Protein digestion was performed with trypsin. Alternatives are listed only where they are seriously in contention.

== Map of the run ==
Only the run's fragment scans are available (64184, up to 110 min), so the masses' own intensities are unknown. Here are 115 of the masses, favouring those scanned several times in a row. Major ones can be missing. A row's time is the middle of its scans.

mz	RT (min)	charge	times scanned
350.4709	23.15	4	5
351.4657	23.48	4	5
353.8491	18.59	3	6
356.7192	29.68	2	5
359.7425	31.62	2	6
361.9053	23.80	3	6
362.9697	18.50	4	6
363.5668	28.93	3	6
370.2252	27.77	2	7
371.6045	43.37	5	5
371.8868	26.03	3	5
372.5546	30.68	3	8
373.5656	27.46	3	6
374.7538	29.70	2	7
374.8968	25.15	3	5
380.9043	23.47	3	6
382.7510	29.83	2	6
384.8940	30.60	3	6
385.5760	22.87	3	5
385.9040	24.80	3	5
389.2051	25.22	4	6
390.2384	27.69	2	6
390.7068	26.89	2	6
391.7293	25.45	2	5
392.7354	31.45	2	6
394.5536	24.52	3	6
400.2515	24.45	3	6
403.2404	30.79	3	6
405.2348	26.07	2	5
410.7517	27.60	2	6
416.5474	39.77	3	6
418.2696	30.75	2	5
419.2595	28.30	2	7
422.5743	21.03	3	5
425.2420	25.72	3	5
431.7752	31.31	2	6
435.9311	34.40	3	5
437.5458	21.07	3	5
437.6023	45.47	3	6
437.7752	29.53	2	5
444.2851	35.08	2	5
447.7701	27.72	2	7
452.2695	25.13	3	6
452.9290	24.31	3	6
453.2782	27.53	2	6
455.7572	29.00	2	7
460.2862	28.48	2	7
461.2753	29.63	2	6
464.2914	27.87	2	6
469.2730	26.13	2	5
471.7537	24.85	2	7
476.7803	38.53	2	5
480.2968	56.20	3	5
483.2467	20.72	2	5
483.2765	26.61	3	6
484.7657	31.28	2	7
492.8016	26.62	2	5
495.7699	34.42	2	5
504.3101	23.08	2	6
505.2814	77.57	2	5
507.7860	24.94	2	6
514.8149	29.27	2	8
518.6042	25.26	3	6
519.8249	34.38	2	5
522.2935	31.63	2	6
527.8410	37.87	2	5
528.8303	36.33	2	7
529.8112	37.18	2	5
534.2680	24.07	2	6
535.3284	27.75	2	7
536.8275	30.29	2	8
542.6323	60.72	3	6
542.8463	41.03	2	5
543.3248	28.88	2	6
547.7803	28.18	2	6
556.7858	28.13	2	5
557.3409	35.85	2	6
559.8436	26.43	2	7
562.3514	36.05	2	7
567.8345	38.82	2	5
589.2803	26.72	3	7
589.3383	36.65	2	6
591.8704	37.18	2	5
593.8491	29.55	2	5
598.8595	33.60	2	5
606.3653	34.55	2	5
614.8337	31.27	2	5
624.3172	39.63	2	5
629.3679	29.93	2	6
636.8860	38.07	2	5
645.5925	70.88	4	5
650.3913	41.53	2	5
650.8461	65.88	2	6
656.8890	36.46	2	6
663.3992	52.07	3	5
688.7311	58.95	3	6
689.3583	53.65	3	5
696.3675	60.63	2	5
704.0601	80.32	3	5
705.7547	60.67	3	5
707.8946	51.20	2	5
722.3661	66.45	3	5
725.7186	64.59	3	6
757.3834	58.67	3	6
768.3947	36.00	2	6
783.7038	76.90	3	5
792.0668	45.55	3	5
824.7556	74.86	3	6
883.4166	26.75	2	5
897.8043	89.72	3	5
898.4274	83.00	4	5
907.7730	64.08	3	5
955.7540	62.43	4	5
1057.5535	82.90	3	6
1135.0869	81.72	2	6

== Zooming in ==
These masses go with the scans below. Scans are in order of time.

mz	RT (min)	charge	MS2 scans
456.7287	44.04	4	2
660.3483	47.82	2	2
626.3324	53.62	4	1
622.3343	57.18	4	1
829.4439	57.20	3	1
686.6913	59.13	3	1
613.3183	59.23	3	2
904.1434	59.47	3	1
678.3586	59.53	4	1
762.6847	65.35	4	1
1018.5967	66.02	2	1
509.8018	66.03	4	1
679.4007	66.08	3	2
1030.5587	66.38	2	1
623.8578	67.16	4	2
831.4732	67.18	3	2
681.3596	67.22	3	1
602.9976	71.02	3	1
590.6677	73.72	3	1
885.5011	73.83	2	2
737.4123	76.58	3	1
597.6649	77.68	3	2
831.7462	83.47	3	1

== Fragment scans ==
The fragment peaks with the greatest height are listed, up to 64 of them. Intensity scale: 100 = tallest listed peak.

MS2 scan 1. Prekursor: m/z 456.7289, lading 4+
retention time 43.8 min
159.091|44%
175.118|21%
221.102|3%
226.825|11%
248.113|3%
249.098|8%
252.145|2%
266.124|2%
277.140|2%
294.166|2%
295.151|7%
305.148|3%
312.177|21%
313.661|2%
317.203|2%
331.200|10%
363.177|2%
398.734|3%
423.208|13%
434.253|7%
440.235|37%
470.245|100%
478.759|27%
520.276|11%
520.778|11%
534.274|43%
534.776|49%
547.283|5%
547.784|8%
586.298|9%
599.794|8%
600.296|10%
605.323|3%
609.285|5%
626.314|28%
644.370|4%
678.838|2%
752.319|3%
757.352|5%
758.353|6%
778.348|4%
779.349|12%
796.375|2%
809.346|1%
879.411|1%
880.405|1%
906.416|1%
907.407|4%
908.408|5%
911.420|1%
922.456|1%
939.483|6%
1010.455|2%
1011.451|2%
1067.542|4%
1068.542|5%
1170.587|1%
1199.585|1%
Putative peptide: [+304.2071]-RAEYDQMWQHR
Match confidence: confident
Fragment matches:
ion	m/z
y1	175.118
y2	312.177
y3	440.235
y4	626.314
y4++	313.661
y5	757.352
b3++	331.200
b5	939.483
b5++	470.245
b6	1067.542
b6++	534.274
b7++	599.794
y2-H2O	294.166
y2-NH3	295.151
y3-NH3	423.208
y4-NH3	609.285
y4-NH3++	305.148
b3-NH3	644.370
b5-NH3	922.456
internal-QH	266.124
imm(W)	159.091
b6++ 13C	534.776
b7++ 13C	600.296
b6 13C	1068.542

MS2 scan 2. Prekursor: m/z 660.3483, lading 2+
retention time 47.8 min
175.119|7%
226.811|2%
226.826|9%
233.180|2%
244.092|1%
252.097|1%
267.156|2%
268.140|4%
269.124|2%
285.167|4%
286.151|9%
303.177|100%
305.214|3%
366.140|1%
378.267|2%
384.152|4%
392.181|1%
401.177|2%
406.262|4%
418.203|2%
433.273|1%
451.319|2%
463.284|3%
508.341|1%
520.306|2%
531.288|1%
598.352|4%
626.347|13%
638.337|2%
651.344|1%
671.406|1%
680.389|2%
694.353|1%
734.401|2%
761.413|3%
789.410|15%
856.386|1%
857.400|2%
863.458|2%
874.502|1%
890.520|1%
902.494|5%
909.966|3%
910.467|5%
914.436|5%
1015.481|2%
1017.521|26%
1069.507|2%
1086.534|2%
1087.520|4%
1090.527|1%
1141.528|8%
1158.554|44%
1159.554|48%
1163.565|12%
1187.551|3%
Putative peptide: [+304.2071]-TGYYLDQR
Match confidence: confident
Fragment matches:
ion	m/z
y1	175.119
y2	303.177
y3	418.203
y4	531.288
y5	694.353
y7	914.436
b1	406.262
b2	463.284
b3	626.347
b4	789.410
b5	902.494
b6	1017.521
y2-H2O	285.167
y2-NH3	286.151
y3-NH3	401.177
a1	378.267
a3	598.352
a4	761.413
a5	874.502
prec-H2O++	651.344
internal-DQ	244.092
internal-GYY	384.152
internal-YLD	392.181
whole tag	305.214

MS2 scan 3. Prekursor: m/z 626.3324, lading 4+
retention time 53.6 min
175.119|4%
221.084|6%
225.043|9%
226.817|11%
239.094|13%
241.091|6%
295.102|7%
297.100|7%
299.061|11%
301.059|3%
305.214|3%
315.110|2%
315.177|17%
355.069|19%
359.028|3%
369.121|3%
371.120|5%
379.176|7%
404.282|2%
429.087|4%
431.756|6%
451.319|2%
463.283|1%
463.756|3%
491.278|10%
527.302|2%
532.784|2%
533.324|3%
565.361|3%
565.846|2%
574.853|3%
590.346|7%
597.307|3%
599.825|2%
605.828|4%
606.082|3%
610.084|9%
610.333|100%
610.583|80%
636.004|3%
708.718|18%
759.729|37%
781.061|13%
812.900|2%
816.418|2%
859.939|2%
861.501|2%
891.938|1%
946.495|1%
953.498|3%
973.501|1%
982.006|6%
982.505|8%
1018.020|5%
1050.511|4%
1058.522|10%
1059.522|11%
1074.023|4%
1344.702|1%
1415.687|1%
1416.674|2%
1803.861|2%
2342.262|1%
Putative peptide: [+304.2071]-VEGISALRDESDK[+304.2071]DGM[+15.9949]R
Match confidence: probable
Fragment matches:
ion	m/z
y1	175.119
y3	379.176
y5++	463.756
b1	404.282
b2	533.324
b3	590.346
b6	861.501
b8++	565.846
b14+++	708.718
y3-CH4SO	315.177
y4-NH3++	239.094
y5-CH4SO++	431.756
y11-NH3++	812.900
y13-NH3++	891.938
prec-CH4SO++++	610.333
whole tag	305.214
prec-CH4SO++++ 13C	610.583

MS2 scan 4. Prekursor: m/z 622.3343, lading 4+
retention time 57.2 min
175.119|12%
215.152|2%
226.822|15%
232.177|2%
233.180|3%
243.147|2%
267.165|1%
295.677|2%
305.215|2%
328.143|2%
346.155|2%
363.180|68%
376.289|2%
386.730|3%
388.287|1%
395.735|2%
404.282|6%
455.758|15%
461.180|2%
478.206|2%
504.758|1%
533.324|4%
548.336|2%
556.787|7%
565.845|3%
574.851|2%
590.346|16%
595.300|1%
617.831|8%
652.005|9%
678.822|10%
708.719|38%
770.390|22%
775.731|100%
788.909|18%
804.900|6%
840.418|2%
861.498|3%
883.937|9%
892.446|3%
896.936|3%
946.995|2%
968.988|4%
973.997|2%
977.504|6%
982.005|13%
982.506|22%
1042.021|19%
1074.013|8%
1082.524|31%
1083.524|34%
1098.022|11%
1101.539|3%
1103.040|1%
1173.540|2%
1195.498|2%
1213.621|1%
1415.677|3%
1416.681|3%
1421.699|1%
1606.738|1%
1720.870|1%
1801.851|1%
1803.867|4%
Compared with scan 3, this peptide measures about 15.99 Da lighter. The peaks in common include that scan's b1, b2, b3, b6, b8++, b14+++ and y1. Shifted by that mass, divided by the ion's charge: scan 3's y3 to 363.180, y5++ to 455.758.
Putative peptide: [+304.2071]-VEGISALRDESDK[+304.2071]DGMR
Match confidence: confident
Fragment matches:
ion	m/z
y1	175.119
y3	363.180
y4	478.206
y5++	455.758
y7++	556.787
y9++	678.822
y13++	892.446
y13+++	595.300
y15++	977.504
y15+++	652.005
y16++	1042.021
b1	404.282
b2	533.324
b3	590.346
b6	861.498
b8++	565.845
b12++	788.909
b14+++	708.719
y3-NH3	346.155
y4-NH3	461.180
y6-NH3++	504.758
y11-NH3++	804.900
y12-NH3++	840.418
y13-NH3++	883.937
y15-NH3++	968.988
a1	376.289
prec-H2O++++	617.831
internal-DK[+304.2071]	548.336
whole tag	305.215

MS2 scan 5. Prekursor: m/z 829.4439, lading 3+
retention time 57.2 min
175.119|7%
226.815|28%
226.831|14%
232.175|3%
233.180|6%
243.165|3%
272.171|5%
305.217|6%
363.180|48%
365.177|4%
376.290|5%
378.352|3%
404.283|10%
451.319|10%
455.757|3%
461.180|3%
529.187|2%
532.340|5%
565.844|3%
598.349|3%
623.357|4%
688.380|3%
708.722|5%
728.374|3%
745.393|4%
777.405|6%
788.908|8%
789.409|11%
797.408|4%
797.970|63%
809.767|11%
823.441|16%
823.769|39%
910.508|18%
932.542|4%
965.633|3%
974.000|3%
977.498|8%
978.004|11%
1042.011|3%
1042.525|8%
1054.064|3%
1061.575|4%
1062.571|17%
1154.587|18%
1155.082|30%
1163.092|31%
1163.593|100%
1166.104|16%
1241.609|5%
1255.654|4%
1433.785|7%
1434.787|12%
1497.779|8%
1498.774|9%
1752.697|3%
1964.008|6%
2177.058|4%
The same neutral mass as scan 4, at another charge and at about the same time. Recurring here: that scan's b1, b8++, b12++, y1, y3, y5++ and y15++.
Putative peptide: [+304.2071]-VEGISALRDESDK[+304.2071]DGMR
Match confidence: probable
Fragment matches:
ion	m/z
y1	175.119
y3	363.180
y5	910.508
y5++	455.757
y8	1241.609
y15++	977.498
b1	404.283
b8++	565.844
b9++	623.357
b12++	788.908
b14++	1062.571
y4-NH3	461.180
b14-NH3++	1054.064
a1	376.290
prec-H2O+++	823.441
prec-NH3+++	823.769
b12++ 13C	789.409
y15++ 13C	978.004

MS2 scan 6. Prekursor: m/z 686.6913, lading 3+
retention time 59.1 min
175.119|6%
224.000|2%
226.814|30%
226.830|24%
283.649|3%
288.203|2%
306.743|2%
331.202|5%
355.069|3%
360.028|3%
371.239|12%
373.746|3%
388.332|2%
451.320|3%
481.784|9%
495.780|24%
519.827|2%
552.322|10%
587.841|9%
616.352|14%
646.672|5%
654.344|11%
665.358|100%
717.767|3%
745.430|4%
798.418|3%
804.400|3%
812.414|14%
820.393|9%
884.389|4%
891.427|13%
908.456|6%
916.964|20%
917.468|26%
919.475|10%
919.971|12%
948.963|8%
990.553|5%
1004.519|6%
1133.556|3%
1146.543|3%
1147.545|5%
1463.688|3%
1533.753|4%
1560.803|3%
Putative peptide: [+304.2071]-RAELSELAGYNDM[+15.9949]IR
Match confidence: confident
Fragment matches:
ion	m/z
y1	175.119
y2	288.203
y7	884.389
b3++	331.202
b6	990.553
b6++	495.780
b7++	552.322
b8++	587.841
b9++	616.352
b12++	812.414
y3-CH4SO	371.239
y7-CH4SO	820.393
y8-CH4SO	891.427
y9-CH4SO	1004.519
y10-CH4SO	1133.556
y14-CH4SO	1533.753
prec-CH4SO+++	665.358

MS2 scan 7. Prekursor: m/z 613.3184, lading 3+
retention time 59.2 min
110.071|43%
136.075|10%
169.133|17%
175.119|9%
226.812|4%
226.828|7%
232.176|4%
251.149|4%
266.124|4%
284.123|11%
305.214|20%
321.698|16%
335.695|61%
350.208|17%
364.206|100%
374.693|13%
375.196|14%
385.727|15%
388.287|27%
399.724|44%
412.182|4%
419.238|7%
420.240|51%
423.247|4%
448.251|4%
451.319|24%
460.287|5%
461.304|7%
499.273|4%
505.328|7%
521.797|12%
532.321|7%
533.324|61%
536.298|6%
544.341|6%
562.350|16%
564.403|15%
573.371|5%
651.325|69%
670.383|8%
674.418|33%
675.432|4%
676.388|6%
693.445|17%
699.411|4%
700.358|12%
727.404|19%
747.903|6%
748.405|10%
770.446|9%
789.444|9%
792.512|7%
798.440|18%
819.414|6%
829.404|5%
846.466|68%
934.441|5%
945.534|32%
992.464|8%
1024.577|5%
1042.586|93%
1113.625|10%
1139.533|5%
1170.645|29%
Putative peptide: [+304.2071]-GVTHFYEPLDAER
Match confidence: confident
Fragment matches:
ion	m/z
y1	175.119
y3	375.196
y6	700.358
y7	829.404
y8	992.464
y9	1139.533
b2	461.304
b3	562.350
b4	699.411
b4++	350.208
b5	846.466
b3-H2O	544.341
imm(H)	110.071
imm(Y)	136.075
whole tag	305.214
Apparently also in the isolation window: [+304.2071]-DIHGAPVGDTLTLAR (3+), giving y4 460.287, b2 533.324, y5 573.371, b3 670.383, y6 674.418, b4 727.404, y7 789.444, b5 798.440, y9 945.534, y10 1042.586, y11 1113.625, y12 1170.645

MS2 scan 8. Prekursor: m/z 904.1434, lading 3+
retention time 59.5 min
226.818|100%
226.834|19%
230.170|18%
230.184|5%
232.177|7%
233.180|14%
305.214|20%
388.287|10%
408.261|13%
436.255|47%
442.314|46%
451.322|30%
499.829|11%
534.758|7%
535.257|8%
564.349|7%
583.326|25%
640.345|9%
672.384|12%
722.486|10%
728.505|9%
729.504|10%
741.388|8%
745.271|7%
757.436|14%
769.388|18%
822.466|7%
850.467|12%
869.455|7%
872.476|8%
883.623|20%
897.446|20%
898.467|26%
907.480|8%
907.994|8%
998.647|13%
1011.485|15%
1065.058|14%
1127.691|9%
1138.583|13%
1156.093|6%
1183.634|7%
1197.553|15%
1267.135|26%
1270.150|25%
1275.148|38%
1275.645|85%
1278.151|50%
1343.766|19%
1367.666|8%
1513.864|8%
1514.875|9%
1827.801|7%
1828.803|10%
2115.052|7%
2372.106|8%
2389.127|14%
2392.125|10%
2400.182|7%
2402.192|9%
Putative peptide: [+304.2071]-MFGEQNGEGISEEDK[+304.2071]K[+304.2071]
Match confidence: confident
Fragment matches:
ion	m/z
y1	451.322
y2	883.623
y2++	442.314
y3	998.647
y3++	499.829
y4	1127.691
y4++	564.349
y6	1343.766
y6++	672.384
y8	1513.864
y8++	757.436
y10++	850.467
b1	436.255
b2	583.326
b3	640.345
b4	769.388
b5	897.446
b6	1011.485
b8	1197.553
b10	1367.666
b14	1827.801
a1	408.261
a4	741.388
a5	869.455
prec-NH3+++	898.467
whole tag	305.214
y8 13C	1514.875
b14 13C	1828.803

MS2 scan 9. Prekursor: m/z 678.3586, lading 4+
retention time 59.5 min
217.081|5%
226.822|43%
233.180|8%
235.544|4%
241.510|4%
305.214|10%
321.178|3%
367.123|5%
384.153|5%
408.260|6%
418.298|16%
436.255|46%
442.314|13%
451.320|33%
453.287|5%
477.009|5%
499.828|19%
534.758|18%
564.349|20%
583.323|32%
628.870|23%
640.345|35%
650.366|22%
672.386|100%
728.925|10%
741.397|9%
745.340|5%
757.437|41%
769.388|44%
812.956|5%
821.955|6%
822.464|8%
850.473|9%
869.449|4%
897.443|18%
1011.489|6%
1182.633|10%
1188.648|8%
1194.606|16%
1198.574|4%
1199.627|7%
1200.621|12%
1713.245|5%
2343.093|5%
Same neutral mass as scan 8, in a different charge state and at about the same time. Recurring here: that scan's b6, y1, y2++, y3++, y4++, y6++, y8++ and y10++.
Putative peptide: [+304.2071]-MFGEQNGEGISEEDK[+304.2071]K[+304.2071]
Match confidence: confident
Fragment matches:
ion	m/z
y1	451.320
y2++	442.314
y3++	499.828
y4++	564.349
y5++	628.870
y6++	672.386
y7++	728.925
y8++	757.437
y9++	821.955
y10++	850.473
b1	436.255
b2	583.323
b3	640.345
b4	769.388
b5	897.443
b6	1011.489
y9-H2O++	812.956
a1	408.260
a4	741.397
a5	869.449
internal-SE	217.081
whole tag	305.214

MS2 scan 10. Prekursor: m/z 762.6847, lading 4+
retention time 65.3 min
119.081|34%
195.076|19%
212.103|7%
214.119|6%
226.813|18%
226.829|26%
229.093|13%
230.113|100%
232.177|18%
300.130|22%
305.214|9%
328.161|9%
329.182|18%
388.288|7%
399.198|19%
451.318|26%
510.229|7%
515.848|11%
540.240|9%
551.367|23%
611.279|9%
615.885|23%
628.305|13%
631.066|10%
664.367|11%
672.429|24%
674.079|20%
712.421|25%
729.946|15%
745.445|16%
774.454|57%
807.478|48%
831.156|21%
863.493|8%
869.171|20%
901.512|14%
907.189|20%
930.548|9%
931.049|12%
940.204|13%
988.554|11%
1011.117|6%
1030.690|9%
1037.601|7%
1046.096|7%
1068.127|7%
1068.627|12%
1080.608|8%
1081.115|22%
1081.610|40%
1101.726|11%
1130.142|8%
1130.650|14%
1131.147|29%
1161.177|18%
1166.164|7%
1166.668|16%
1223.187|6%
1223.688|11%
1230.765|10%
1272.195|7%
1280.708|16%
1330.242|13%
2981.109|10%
Putative peptide: TQVNNAVSVDEK[+304.2071]DIEAFK[+304.2071]K[+304.2071]
Match confidence: confident
Fragment matches:
ion	m/z
y1	451.318
y3	1030.690
y3++	515.848
y4	1101.726
y4++	551.367
y5	1230.765
y5++	615.885
y6++	672.429
y7++	729.946
y8+++	631.066
y9+++	674.079
y10++	1068.127
y10+++	712.421
y11+++	745.445
y12++	1161.177
y12+++	774.454
y13+++	807.478
y14+++	831.156
y15+++	869.171
y16+++	907.189
y17+++	940.204
b2	230.113
b3	329.182
b6	628.305
b2-H2O	212.103
b5-NH3	540.240
b6-NH3	611.279
internal-VN	214.119
internal-NN	229.093
internal-NNA	300.130
internal-VNN	328.161
internal-VNNA	399.198
whole tag	305.214
y10++ 13C	1068.627

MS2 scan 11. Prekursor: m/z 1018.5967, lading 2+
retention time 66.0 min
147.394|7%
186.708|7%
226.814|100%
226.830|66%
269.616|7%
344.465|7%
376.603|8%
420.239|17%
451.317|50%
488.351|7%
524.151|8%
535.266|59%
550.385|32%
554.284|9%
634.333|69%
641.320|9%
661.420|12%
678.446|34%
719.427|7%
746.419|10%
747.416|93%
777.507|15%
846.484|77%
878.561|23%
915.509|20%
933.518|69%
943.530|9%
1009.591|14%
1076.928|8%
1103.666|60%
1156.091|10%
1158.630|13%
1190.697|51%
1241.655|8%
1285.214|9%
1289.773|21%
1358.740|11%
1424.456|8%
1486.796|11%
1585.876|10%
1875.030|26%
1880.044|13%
Putative peptide: [+304.2071]-DDVIVSPQTVQVK[+304.2071]
Match confidence: confident
Fragment matches:
ion	m/z
y1	451.317
y2	550.385
y3	678.446
y4	777.507
y5	878.561
y7	1103.666
y8	1190.697
y9	1289.773
b1	420.239
b2	535.266
b3	634.333
b4	747.416
b5	846.484
b6	933.518
b8	1158.630
b10	1358.740
b11	1486.796
b12	1585.876
y3-NH3	661.420
b6-H2O	915.509
b9-H2O	1241.655
a4	719.427
prec-H2O++	1009.591

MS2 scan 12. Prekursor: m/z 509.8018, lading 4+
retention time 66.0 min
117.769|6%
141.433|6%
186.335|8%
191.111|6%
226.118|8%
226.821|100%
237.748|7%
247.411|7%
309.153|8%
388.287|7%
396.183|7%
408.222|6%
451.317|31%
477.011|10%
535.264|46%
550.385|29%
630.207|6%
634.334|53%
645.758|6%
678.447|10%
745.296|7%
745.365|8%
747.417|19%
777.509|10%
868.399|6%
Same neutral mass as scan 11, in a different charge state and at about the same time. Recurring here: that scan's b2, b3, b4, y1, y2, y3 and y4.
Putative peptide: [+304.2071]-DDVIVSPQTVQVK[+304.2071]
Match confidence: confident
Fragment matches:
ion	m/z
y1	451.317
y2	550.385
y3	678.447
y4	777.509
b2	535.264
b3	634.334
b4	747.417
internal-PQ	226.118

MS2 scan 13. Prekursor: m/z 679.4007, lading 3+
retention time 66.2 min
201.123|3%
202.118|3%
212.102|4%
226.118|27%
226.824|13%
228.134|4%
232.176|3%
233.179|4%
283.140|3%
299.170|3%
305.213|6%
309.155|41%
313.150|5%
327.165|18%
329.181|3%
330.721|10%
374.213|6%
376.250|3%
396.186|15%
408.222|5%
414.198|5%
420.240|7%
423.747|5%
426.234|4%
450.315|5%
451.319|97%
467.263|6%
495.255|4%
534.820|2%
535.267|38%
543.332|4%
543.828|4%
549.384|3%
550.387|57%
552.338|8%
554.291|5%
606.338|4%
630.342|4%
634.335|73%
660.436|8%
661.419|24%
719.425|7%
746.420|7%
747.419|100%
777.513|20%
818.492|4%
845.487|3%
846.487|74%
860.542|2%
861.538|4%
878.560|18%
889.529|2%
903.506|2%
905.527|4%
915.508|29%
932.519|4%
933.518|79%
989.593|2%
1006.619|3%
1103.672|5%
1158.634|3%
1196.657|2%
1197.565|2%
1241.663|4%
Same neutral mass as scan 11, at another charge and at about the same time. The peaks in common include that scan's b5, b6, b8, y1, y2, y4, y5 and y7.
Putative peptide: [+304.2071]-DDVIVSPQTVQVK[+304.2071]
Match confidence: confident
Fragment matches:
ion	m/z
y1	451.319
y2	550.387
y4	777.513
y5	878.560
y6	1006.619
y7	1103.672
y7++	552.338
b1	420.240
b2	535.267
b3	634.335
b4	747.419
b5	846.487
b6	933.518
b8	1158.634
y3-H2O	660.436
y3-NH3	661.419
y5-H2O	860.542
y5-NH3	861.538
y6-NH3	989.593
y7-H2O++	543.332
y7-NH3++	543.828
b6-H2O	915.508
b9-H2O	1241.663
a3	606.338
a4	719.425
a5	818.492
a6	905.527
internal-TV	201.123
internal-PQ	226.118
internal-VQ	228.134
internal-PQT-H2O	309.155
internal-SPQ	313.150
internal-PQT	327.165
internal-QTV	329.181
internal-SPQT	414.198
internal-PQTV	426.234
internal-PQTVQ	554.291
whole tag	305.213

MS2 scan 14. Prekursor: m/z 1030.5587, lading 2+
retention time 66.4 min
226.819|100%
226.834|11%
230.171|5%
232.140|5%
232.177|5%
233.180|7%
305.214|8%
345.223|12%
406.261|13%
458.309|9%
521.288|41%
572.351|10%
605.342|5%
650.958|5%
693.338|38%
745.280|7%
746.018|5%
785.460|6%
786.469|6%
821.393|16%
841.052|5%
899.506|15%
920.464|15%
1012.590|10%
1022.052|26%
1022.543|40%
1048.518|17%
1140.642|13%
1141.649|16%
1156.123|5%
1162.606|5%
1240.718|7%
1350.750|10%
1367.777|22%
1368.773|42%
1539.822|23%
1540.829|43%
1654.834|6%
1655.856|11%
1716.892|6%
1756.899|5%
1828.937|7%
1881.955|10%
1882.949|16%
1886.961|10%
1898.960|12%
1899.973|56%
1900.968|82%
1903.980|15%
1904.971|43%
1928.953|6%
Putative peptide: [+304.2071]-TDGDQVQINNVNILGR
Match confidence: confident
Fragment matches:
ion	m/z
y2	232.140
y3	345.223
y4	458.309
y5	572.351
y7	785.460
y8	899.506
y9	1012.590
y10	1140.642
y12	1367.777
y14	1539.822
y15	1654.834
b1	406.261
b2	521.288
b4	693.338
b5	821.393
b6	920.464
b7	1048.518
y12-NH3	1350.750
prec-NH3++	1022.052
whole tag	305.214
y7 13C	786.469
y10 13C	1141.649

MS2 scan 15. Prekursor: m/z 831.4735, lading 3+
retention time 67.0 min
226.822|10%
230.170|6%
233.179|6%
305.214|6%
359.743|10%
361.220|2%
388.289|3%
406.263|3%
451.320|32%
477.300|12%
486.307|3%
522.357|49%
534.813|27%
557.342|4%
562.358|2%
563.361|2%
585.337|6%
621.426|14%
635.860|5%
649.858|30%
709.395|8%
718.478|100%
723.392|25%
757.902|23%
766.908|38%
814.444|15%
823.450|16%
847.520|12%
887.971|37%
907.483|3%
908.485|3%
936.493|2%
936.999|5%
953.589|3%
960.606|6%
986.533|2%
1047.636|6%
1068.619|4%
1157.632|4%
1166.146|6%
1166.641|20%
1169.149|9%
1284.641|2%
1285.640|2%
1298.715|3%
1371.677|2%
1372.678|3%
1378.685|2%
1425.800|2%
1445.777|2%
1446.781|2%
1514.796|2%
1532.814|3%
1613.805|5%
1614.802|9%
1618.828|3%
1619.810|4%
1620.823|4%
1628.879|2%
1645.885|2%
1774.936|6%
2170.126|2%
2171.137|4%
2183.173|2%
Putative peptide: [+304.2071]-TK[+304.2071]DDTEFSLEPVAK[+304.2071]
Match confidence: confident
Fragment matches:
ion	m/z
y1	451.320
y2	522.357
y3	621.426
y4	718.478
y4++	359.743
y5	847.520
y6	960.606
y7	1047.636
b1	406.263
b3	953.589
b3++	477.300
b4	1068.619
b4++	534.813
b5++	585.337
b6	1298.715
b6++	649.858
b7	1445.777
b7++	723.392
b8	1532.814
b8++	766.908
b9	1645.885
b9++	823.450
b10	1774.936
b10++	887.971
b11++	936.493
b8-H2O	1514.796
b8-H2O++	757.902
b9-NH3	1628.879
b9-H2O++	814.444
whole tag	305.214
b11++ 13C	936.999
b7 13C	1446.781

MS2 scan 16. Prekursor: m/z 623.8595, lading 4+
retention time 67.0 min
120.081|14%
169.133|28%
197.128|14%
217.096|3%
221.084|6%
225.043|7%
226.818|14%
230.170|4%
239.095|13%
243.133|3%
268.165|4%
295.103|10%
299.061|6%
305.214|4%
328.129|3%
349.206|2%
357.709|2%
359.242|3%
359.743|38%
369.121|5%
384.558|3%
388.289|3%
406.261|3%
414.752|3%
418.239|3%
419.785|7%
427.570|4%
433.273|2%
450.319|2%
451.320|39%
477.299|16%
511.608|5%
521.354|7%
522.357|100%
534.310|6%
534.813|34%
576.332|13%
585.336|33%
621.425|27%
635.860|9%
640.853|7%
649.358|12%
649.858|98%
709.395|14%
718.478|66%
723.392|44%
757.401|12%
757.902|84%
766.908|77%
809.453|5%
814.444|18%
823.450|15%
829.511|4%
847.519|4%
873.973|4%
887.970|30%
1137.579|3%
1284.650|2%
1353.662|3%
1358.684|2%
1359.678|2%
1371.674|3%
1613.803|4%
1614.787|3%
Same neutral mass as scan 15, in a different charge state and at about the same time. Shared peaks include scan 15's b9++, b10++, y1, y2, y3, y4, y4++ and y5.
Putative peptide: [+304.2071]-TK[+304.2071]DDTEFSLEPVAK[+304.2071]
Match confidence: confident
Fragment matches:
ion	m/z
y1	451.320
y2	522.357
y3	621.425
y4	718.478
y4++	359.743
y5	847.519
b1	406.261
b2++	419.785
b3++	477.299
b4++	534.813
b5++	585.336
b6++	649.858
b7++	723.392
b8++	766.908
b9++	823.450
b10++	887.970
y5-H2O	829.511
b5-H2O++	576.332
b6-H2O++	640.853
b8-H2O++	757.902
b9-H2O++	814.444
internal-PV-CO	169.133
internal-PV	197.128
internal-LE	243.133
internal-PVA	268.165
imm(F)	120.081
whole tag	305.214

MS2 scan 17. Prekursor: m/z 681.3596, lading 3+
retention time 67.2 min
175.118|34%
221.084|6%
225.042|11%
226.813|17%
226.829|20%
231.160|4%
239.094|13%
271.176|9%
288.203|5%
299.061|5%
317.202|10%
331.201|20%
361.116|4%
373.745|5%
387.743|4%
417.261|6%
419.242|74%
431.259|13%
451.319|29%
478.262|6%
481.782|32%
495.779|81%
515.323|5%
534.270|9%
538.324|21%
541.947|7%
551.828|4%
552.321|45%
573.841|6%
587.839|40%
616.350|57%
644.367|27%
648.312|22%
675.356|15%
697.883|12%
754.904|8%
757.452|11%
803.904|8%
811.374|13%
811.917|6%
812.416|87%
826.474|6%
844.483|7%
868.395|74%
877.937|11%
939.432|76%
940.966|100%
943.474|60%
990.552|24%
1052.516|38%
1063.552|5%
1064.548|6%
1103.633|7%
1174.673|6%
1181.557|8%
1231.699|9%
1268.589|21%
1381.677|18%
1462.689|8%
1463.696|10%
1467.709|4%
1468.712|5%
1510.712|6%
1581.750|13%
Against scan 6, this peptide measures about 16.00 Da lighter. Recurring here: that scan's b6, b6++, b7++, b8++, b9++, b12++, y1 and y2. Shifted by that mass: scan 6's y7 to 868.395.
Putative peptide: [+304.2071]-RAELSELAGYNDMIR
Match confidence: confident
Fragment matches:
ion	m/z
y1	175.118
y2	288.203
y3	419.242
y4	534.270
y5	648.312
y6	811.374
y7	868.395
y8	939.432
y9	1052.516
y10	1181.557
y11	1268.589
y12	1381.677
y13	1510.712
y14	1581.750
b1++	231.160
b3++	331.201
b4++	387.743
b5++	431.259
b6	990.552
b6++	495.779
b7	1103.633
b7++	552.321
b8	1174.673
b8++	587.839
b9	1231.699
b9++	616.350
b10++	697.883
b11++	754.904
b12++	812.416
b13++	877.937
y2-NH3	271.176
b2-NH3	515.323
b3-NH3	644.367
b4-NH3	757.452
b5-NH3	844.483
b12-NH3++	803.904
prec-H2O+++	675.356
internal-NDM	361.116

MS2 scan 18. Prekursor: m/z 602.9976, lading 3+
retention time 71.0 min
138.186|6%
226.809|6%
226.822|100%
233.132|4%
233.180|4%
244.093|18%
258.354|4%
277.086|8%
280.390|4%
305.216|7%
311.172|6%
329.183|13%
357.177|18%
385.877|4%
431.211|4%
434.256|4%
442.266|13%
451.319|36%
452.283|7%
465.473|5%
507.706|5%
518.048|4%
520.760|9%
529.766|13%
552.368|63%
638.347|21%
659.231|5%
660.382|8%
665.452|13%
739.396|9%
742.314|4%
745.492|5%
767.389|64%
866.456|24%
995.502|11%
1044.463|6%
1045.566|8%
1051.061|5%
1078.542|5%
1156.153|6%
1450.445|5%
Putative peptide: [+304.2071]-FGEEVEM[+15.9949]ITK[+304.2071]
Match confidence: confident
Fragment matches:
ion	m/z
y1	451.319
y2	552.368
y3	665.452
b1	452.283
b3	638.347
b4	767.389
b5	866.456
b6	995.502
b7-CH4SO	1078.542
a4	739.396
internal-EM[+15.9949]	277.086
whole tag	305.216

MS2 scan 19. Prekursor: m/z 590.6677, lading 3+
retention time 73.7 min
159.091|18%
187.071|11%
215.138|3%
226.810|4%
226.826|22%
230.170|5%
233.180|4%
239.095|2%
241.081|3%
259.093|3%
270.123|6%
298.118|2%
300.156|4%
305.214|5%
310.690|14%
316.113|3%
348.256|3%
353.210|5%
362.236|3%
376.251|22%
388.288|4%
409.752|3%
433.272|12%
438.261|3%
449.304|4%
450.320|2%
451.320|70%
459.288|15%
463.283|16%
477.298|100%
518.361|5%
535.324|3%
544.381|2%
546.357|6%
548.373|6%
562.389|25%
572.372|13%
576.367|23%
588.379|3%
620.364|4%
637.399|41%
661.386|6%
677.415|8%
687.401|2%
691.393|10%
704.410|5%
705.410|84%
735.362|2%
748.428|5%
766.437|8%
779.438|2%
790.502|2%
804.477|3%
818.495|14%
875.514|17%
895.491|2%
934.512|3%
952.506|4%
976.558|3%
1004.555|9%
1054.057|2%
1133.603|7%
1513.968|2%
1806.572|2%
Putative peptide: [+304.2071]-GTLELGEEWK[+304.2071]
Match confidence: confident
Fragment matches:
ion	m/z
y1	451.320
y2	637.399
y3	766.437
y4	895.491
y5	952.506
b1	362.236
b2	463.283
b3	576.367
b4	705.410
b5	818.495
b6	875.514
b7	1004.555
b8	1133.603
y2-NH3++	310.690
y3-H2O	748.428
b4-H2O	687.401
a3	548.373
a4	677.415
a5	790.502
a7	976.558
internal-GE	187.071
internal-TL	215.138
internal-EE-H2O	241.081
internal-EE	259.093
internal-ELG	300.156
internal-GEE	316.113
imm(W)	159.091
whole tag	305.214

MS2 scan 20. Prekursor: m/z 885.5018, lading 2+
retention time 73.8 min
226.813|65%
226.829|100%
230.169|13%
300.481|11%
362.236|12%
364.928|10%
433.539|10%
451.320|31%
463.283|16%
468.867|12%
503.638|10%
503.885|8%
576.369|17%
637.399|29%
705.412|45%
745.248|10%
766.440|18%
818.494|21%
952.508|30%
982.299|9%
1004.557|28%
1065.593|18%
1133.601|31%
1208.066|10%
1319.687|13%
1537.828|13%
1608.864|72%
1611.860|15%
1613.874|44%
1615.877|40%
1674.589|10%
The same neutral mass as scan 19, at another charge and at about the same time. Shared peaks include scan 19's b4, b5, b7, b8, y1, y2, y3 and y5.
Putative peptide: [+304.2071]-GTLELGEEWK[+304.2071]
Match confidence: confident
Fragment matches:
ion	m/z
y1	451.320
y2	637.399
y3	766.440
y5	952.508
y6	1065.593
b1	362.236
b2	463.283
b3	576.369
b4	705.412
b5	818.494
b7	1004.557
b8	1133.601
b9	1319.687

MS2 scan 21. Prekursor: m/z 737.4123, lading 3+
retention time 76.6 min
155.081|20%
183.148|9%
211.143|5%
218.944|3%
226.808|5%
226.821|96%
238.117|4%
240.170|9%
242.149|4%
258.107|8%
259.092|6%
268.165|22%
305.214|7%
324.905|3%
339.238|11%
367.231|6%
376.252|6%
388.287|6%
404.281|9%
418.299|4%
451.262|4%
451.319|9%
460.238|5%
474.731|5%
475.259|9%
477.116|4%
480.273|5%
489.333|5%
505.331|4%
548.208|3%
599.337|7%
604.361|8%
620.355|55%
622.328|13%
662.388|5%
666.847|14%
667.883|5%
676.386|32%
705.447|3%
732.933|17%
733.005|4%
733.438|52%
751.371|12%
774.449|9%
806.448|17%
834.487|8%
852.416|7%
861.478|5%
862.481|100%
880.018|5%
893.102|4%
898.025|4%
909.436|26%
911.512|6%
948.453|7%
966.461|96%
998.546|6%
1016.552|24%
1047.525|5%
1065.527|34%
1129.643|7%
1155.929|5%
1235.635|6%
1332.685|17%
Putative peptide: [+304.2071]-ALDEEGK[+304.2071]LM[+15.9949]PLLQE
Match confidence: probable
Fragment matches:
ion	m/z
y5	599.337
b1	376.252
b2	489.333
b3	604.361
b7++	676.386
b8++	732.933
b9++	806.448
b11++	911.512
y2-H2O	258.107
y2-NH3	259.092
whole tag	305.214

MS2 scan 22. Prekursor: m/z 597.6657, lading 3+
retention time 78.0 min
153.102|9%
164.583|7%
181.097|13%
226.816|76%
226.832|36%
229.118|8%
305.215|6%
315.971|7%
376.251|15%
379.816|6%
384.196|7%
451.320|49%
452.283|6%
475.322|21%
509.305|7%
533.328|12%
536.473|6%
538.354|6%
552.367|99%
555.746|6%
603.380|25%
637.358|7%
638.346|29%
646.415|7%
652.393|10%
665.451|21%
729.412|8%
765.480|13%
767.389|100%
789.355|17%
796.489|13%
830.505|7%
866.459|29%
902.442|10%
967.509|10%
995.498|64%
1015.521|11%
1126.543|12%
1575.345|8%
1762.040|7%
Against scan 18, the neutral mass is about 16.00 Da lighter. The peaks in common include that scan's b1, b3, b4, b5, b6, y1, y2 and y3.
Putative peptide: [+304.2071]-FGEEVEMITK[+304.2071]
Match confidence: confident
Fragment matches:
ion	m/z
y1	451.320
y2	552.367
y3	665.451
y4	796.489
b1	452.283
b2	509.305
b3	638.346
b4	767.389
b5	866.459
b6	995.498
b7	1126.543
a6	967.509
internal-EV	229.118
whole tag	305.215

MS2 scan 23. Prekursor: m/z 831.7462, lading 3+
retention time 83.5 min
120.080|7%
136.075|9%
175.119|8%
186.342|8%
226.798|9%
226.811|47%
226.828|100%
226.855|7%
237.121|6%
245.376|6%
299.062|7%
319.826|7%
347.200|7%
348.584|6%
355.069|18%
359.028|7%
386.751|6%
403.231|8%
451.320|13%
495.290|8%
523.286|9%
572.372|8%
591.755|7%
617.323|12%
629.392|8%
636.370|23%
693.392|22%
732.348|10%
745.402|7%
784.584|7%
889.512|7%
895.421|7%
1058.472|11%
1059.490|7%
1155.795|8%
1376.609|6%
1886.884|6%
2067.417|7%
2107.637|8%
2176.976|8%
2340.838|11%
Putative peptide: [+304.2071]-M[+15.9949]AIGPVIDNGFYYDVDLDR
Match confidence: confident
Fragment matches:
ion	m/z
y1	175.119
y3	403.231
y5	617.323
y6	732.348
y7	895.421
y8	1058.472
y11	1376.609
b2	523.286
b3	636.370
b4	693.392
b6	889.512
b3-CH4SO	572.372
b4-CH4SO	629.392
a2	495.290
imm(F)	120.080
imm(Y)	136.075

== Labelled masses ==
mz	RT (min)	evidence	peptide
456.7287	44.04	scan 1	[+304.2071]-RAEYDQMWQHR
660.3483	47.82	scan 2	[+304.2071]-TGYYLDQR
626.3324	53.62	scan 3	[+304.2071]-VEGISALRDESDK[+304.2071]DGM[+15.9949]R
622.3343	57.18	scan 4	[+304.2071]-VEGISALRDESDK[+304.2071]DGMR
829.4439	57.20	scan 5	[+304.2071]-VEGISALRDESDK[+304.2071]DGMR
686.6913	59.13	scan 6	[+304.2071]-RAELSELAGYNDM[+15.9949]IR
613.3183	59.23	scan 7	[+304.2071]-GVTHFYEPLDAER
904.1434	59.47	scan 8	[+304.2071]-MFGEQNGEGISEEDK[+304.2071]K[+304.2071]
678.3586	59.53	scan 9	[+304.2071]-MFGEQNGEGISEEDK[+304.2071]K[+304.2071]
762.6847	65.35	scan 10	TQVNNAVSVDEK[+304.2071]DIEAFK[+304.2071]K[+304.2071]
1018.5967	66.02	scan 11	[+304.2071]-DDVIVSPQTVQVK[+304.2071]
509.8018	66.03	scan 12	[+304.2071]-DDVIVSPQTVQVK[+304.2071]
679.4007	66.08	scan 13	[+304.2071]-DDVIVSPQTVQVK[+304.2071]
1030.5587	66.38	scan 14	[+304.2071]-TDGDQVQINNVNILGR
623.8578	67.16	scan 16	[+304.2071]-TK[+304.2071]DDTEFSLEPVAK[+304.2071]
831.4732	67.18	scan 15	[+304.2071]-TK[+304.2071]DDTEFSLEPVAK[+304.2071]
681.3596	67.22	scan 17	[+304.2071]-RAELSELAGYNDMIR
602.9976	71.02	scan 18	[+304.2071]-FGEEVEM[+15.9949]ITK[+304.2071]
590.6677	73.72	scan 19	[+304.2071]-GTLELGEEWK[+304.2071]
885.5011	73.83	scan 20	[+304.2071]-GTLELGEEWK[+304.2071]
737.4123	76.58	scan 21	[+304.2071]-ALDEEGK[+304.2071]LM[+15.9949]PLLQE
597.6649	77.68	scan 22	[+304.2071]-FGEEVEMITK[+304.2071]
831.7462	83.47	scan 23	[+304.2071]-M[+15.9949]AIGPVIDNGFYYDVDLDR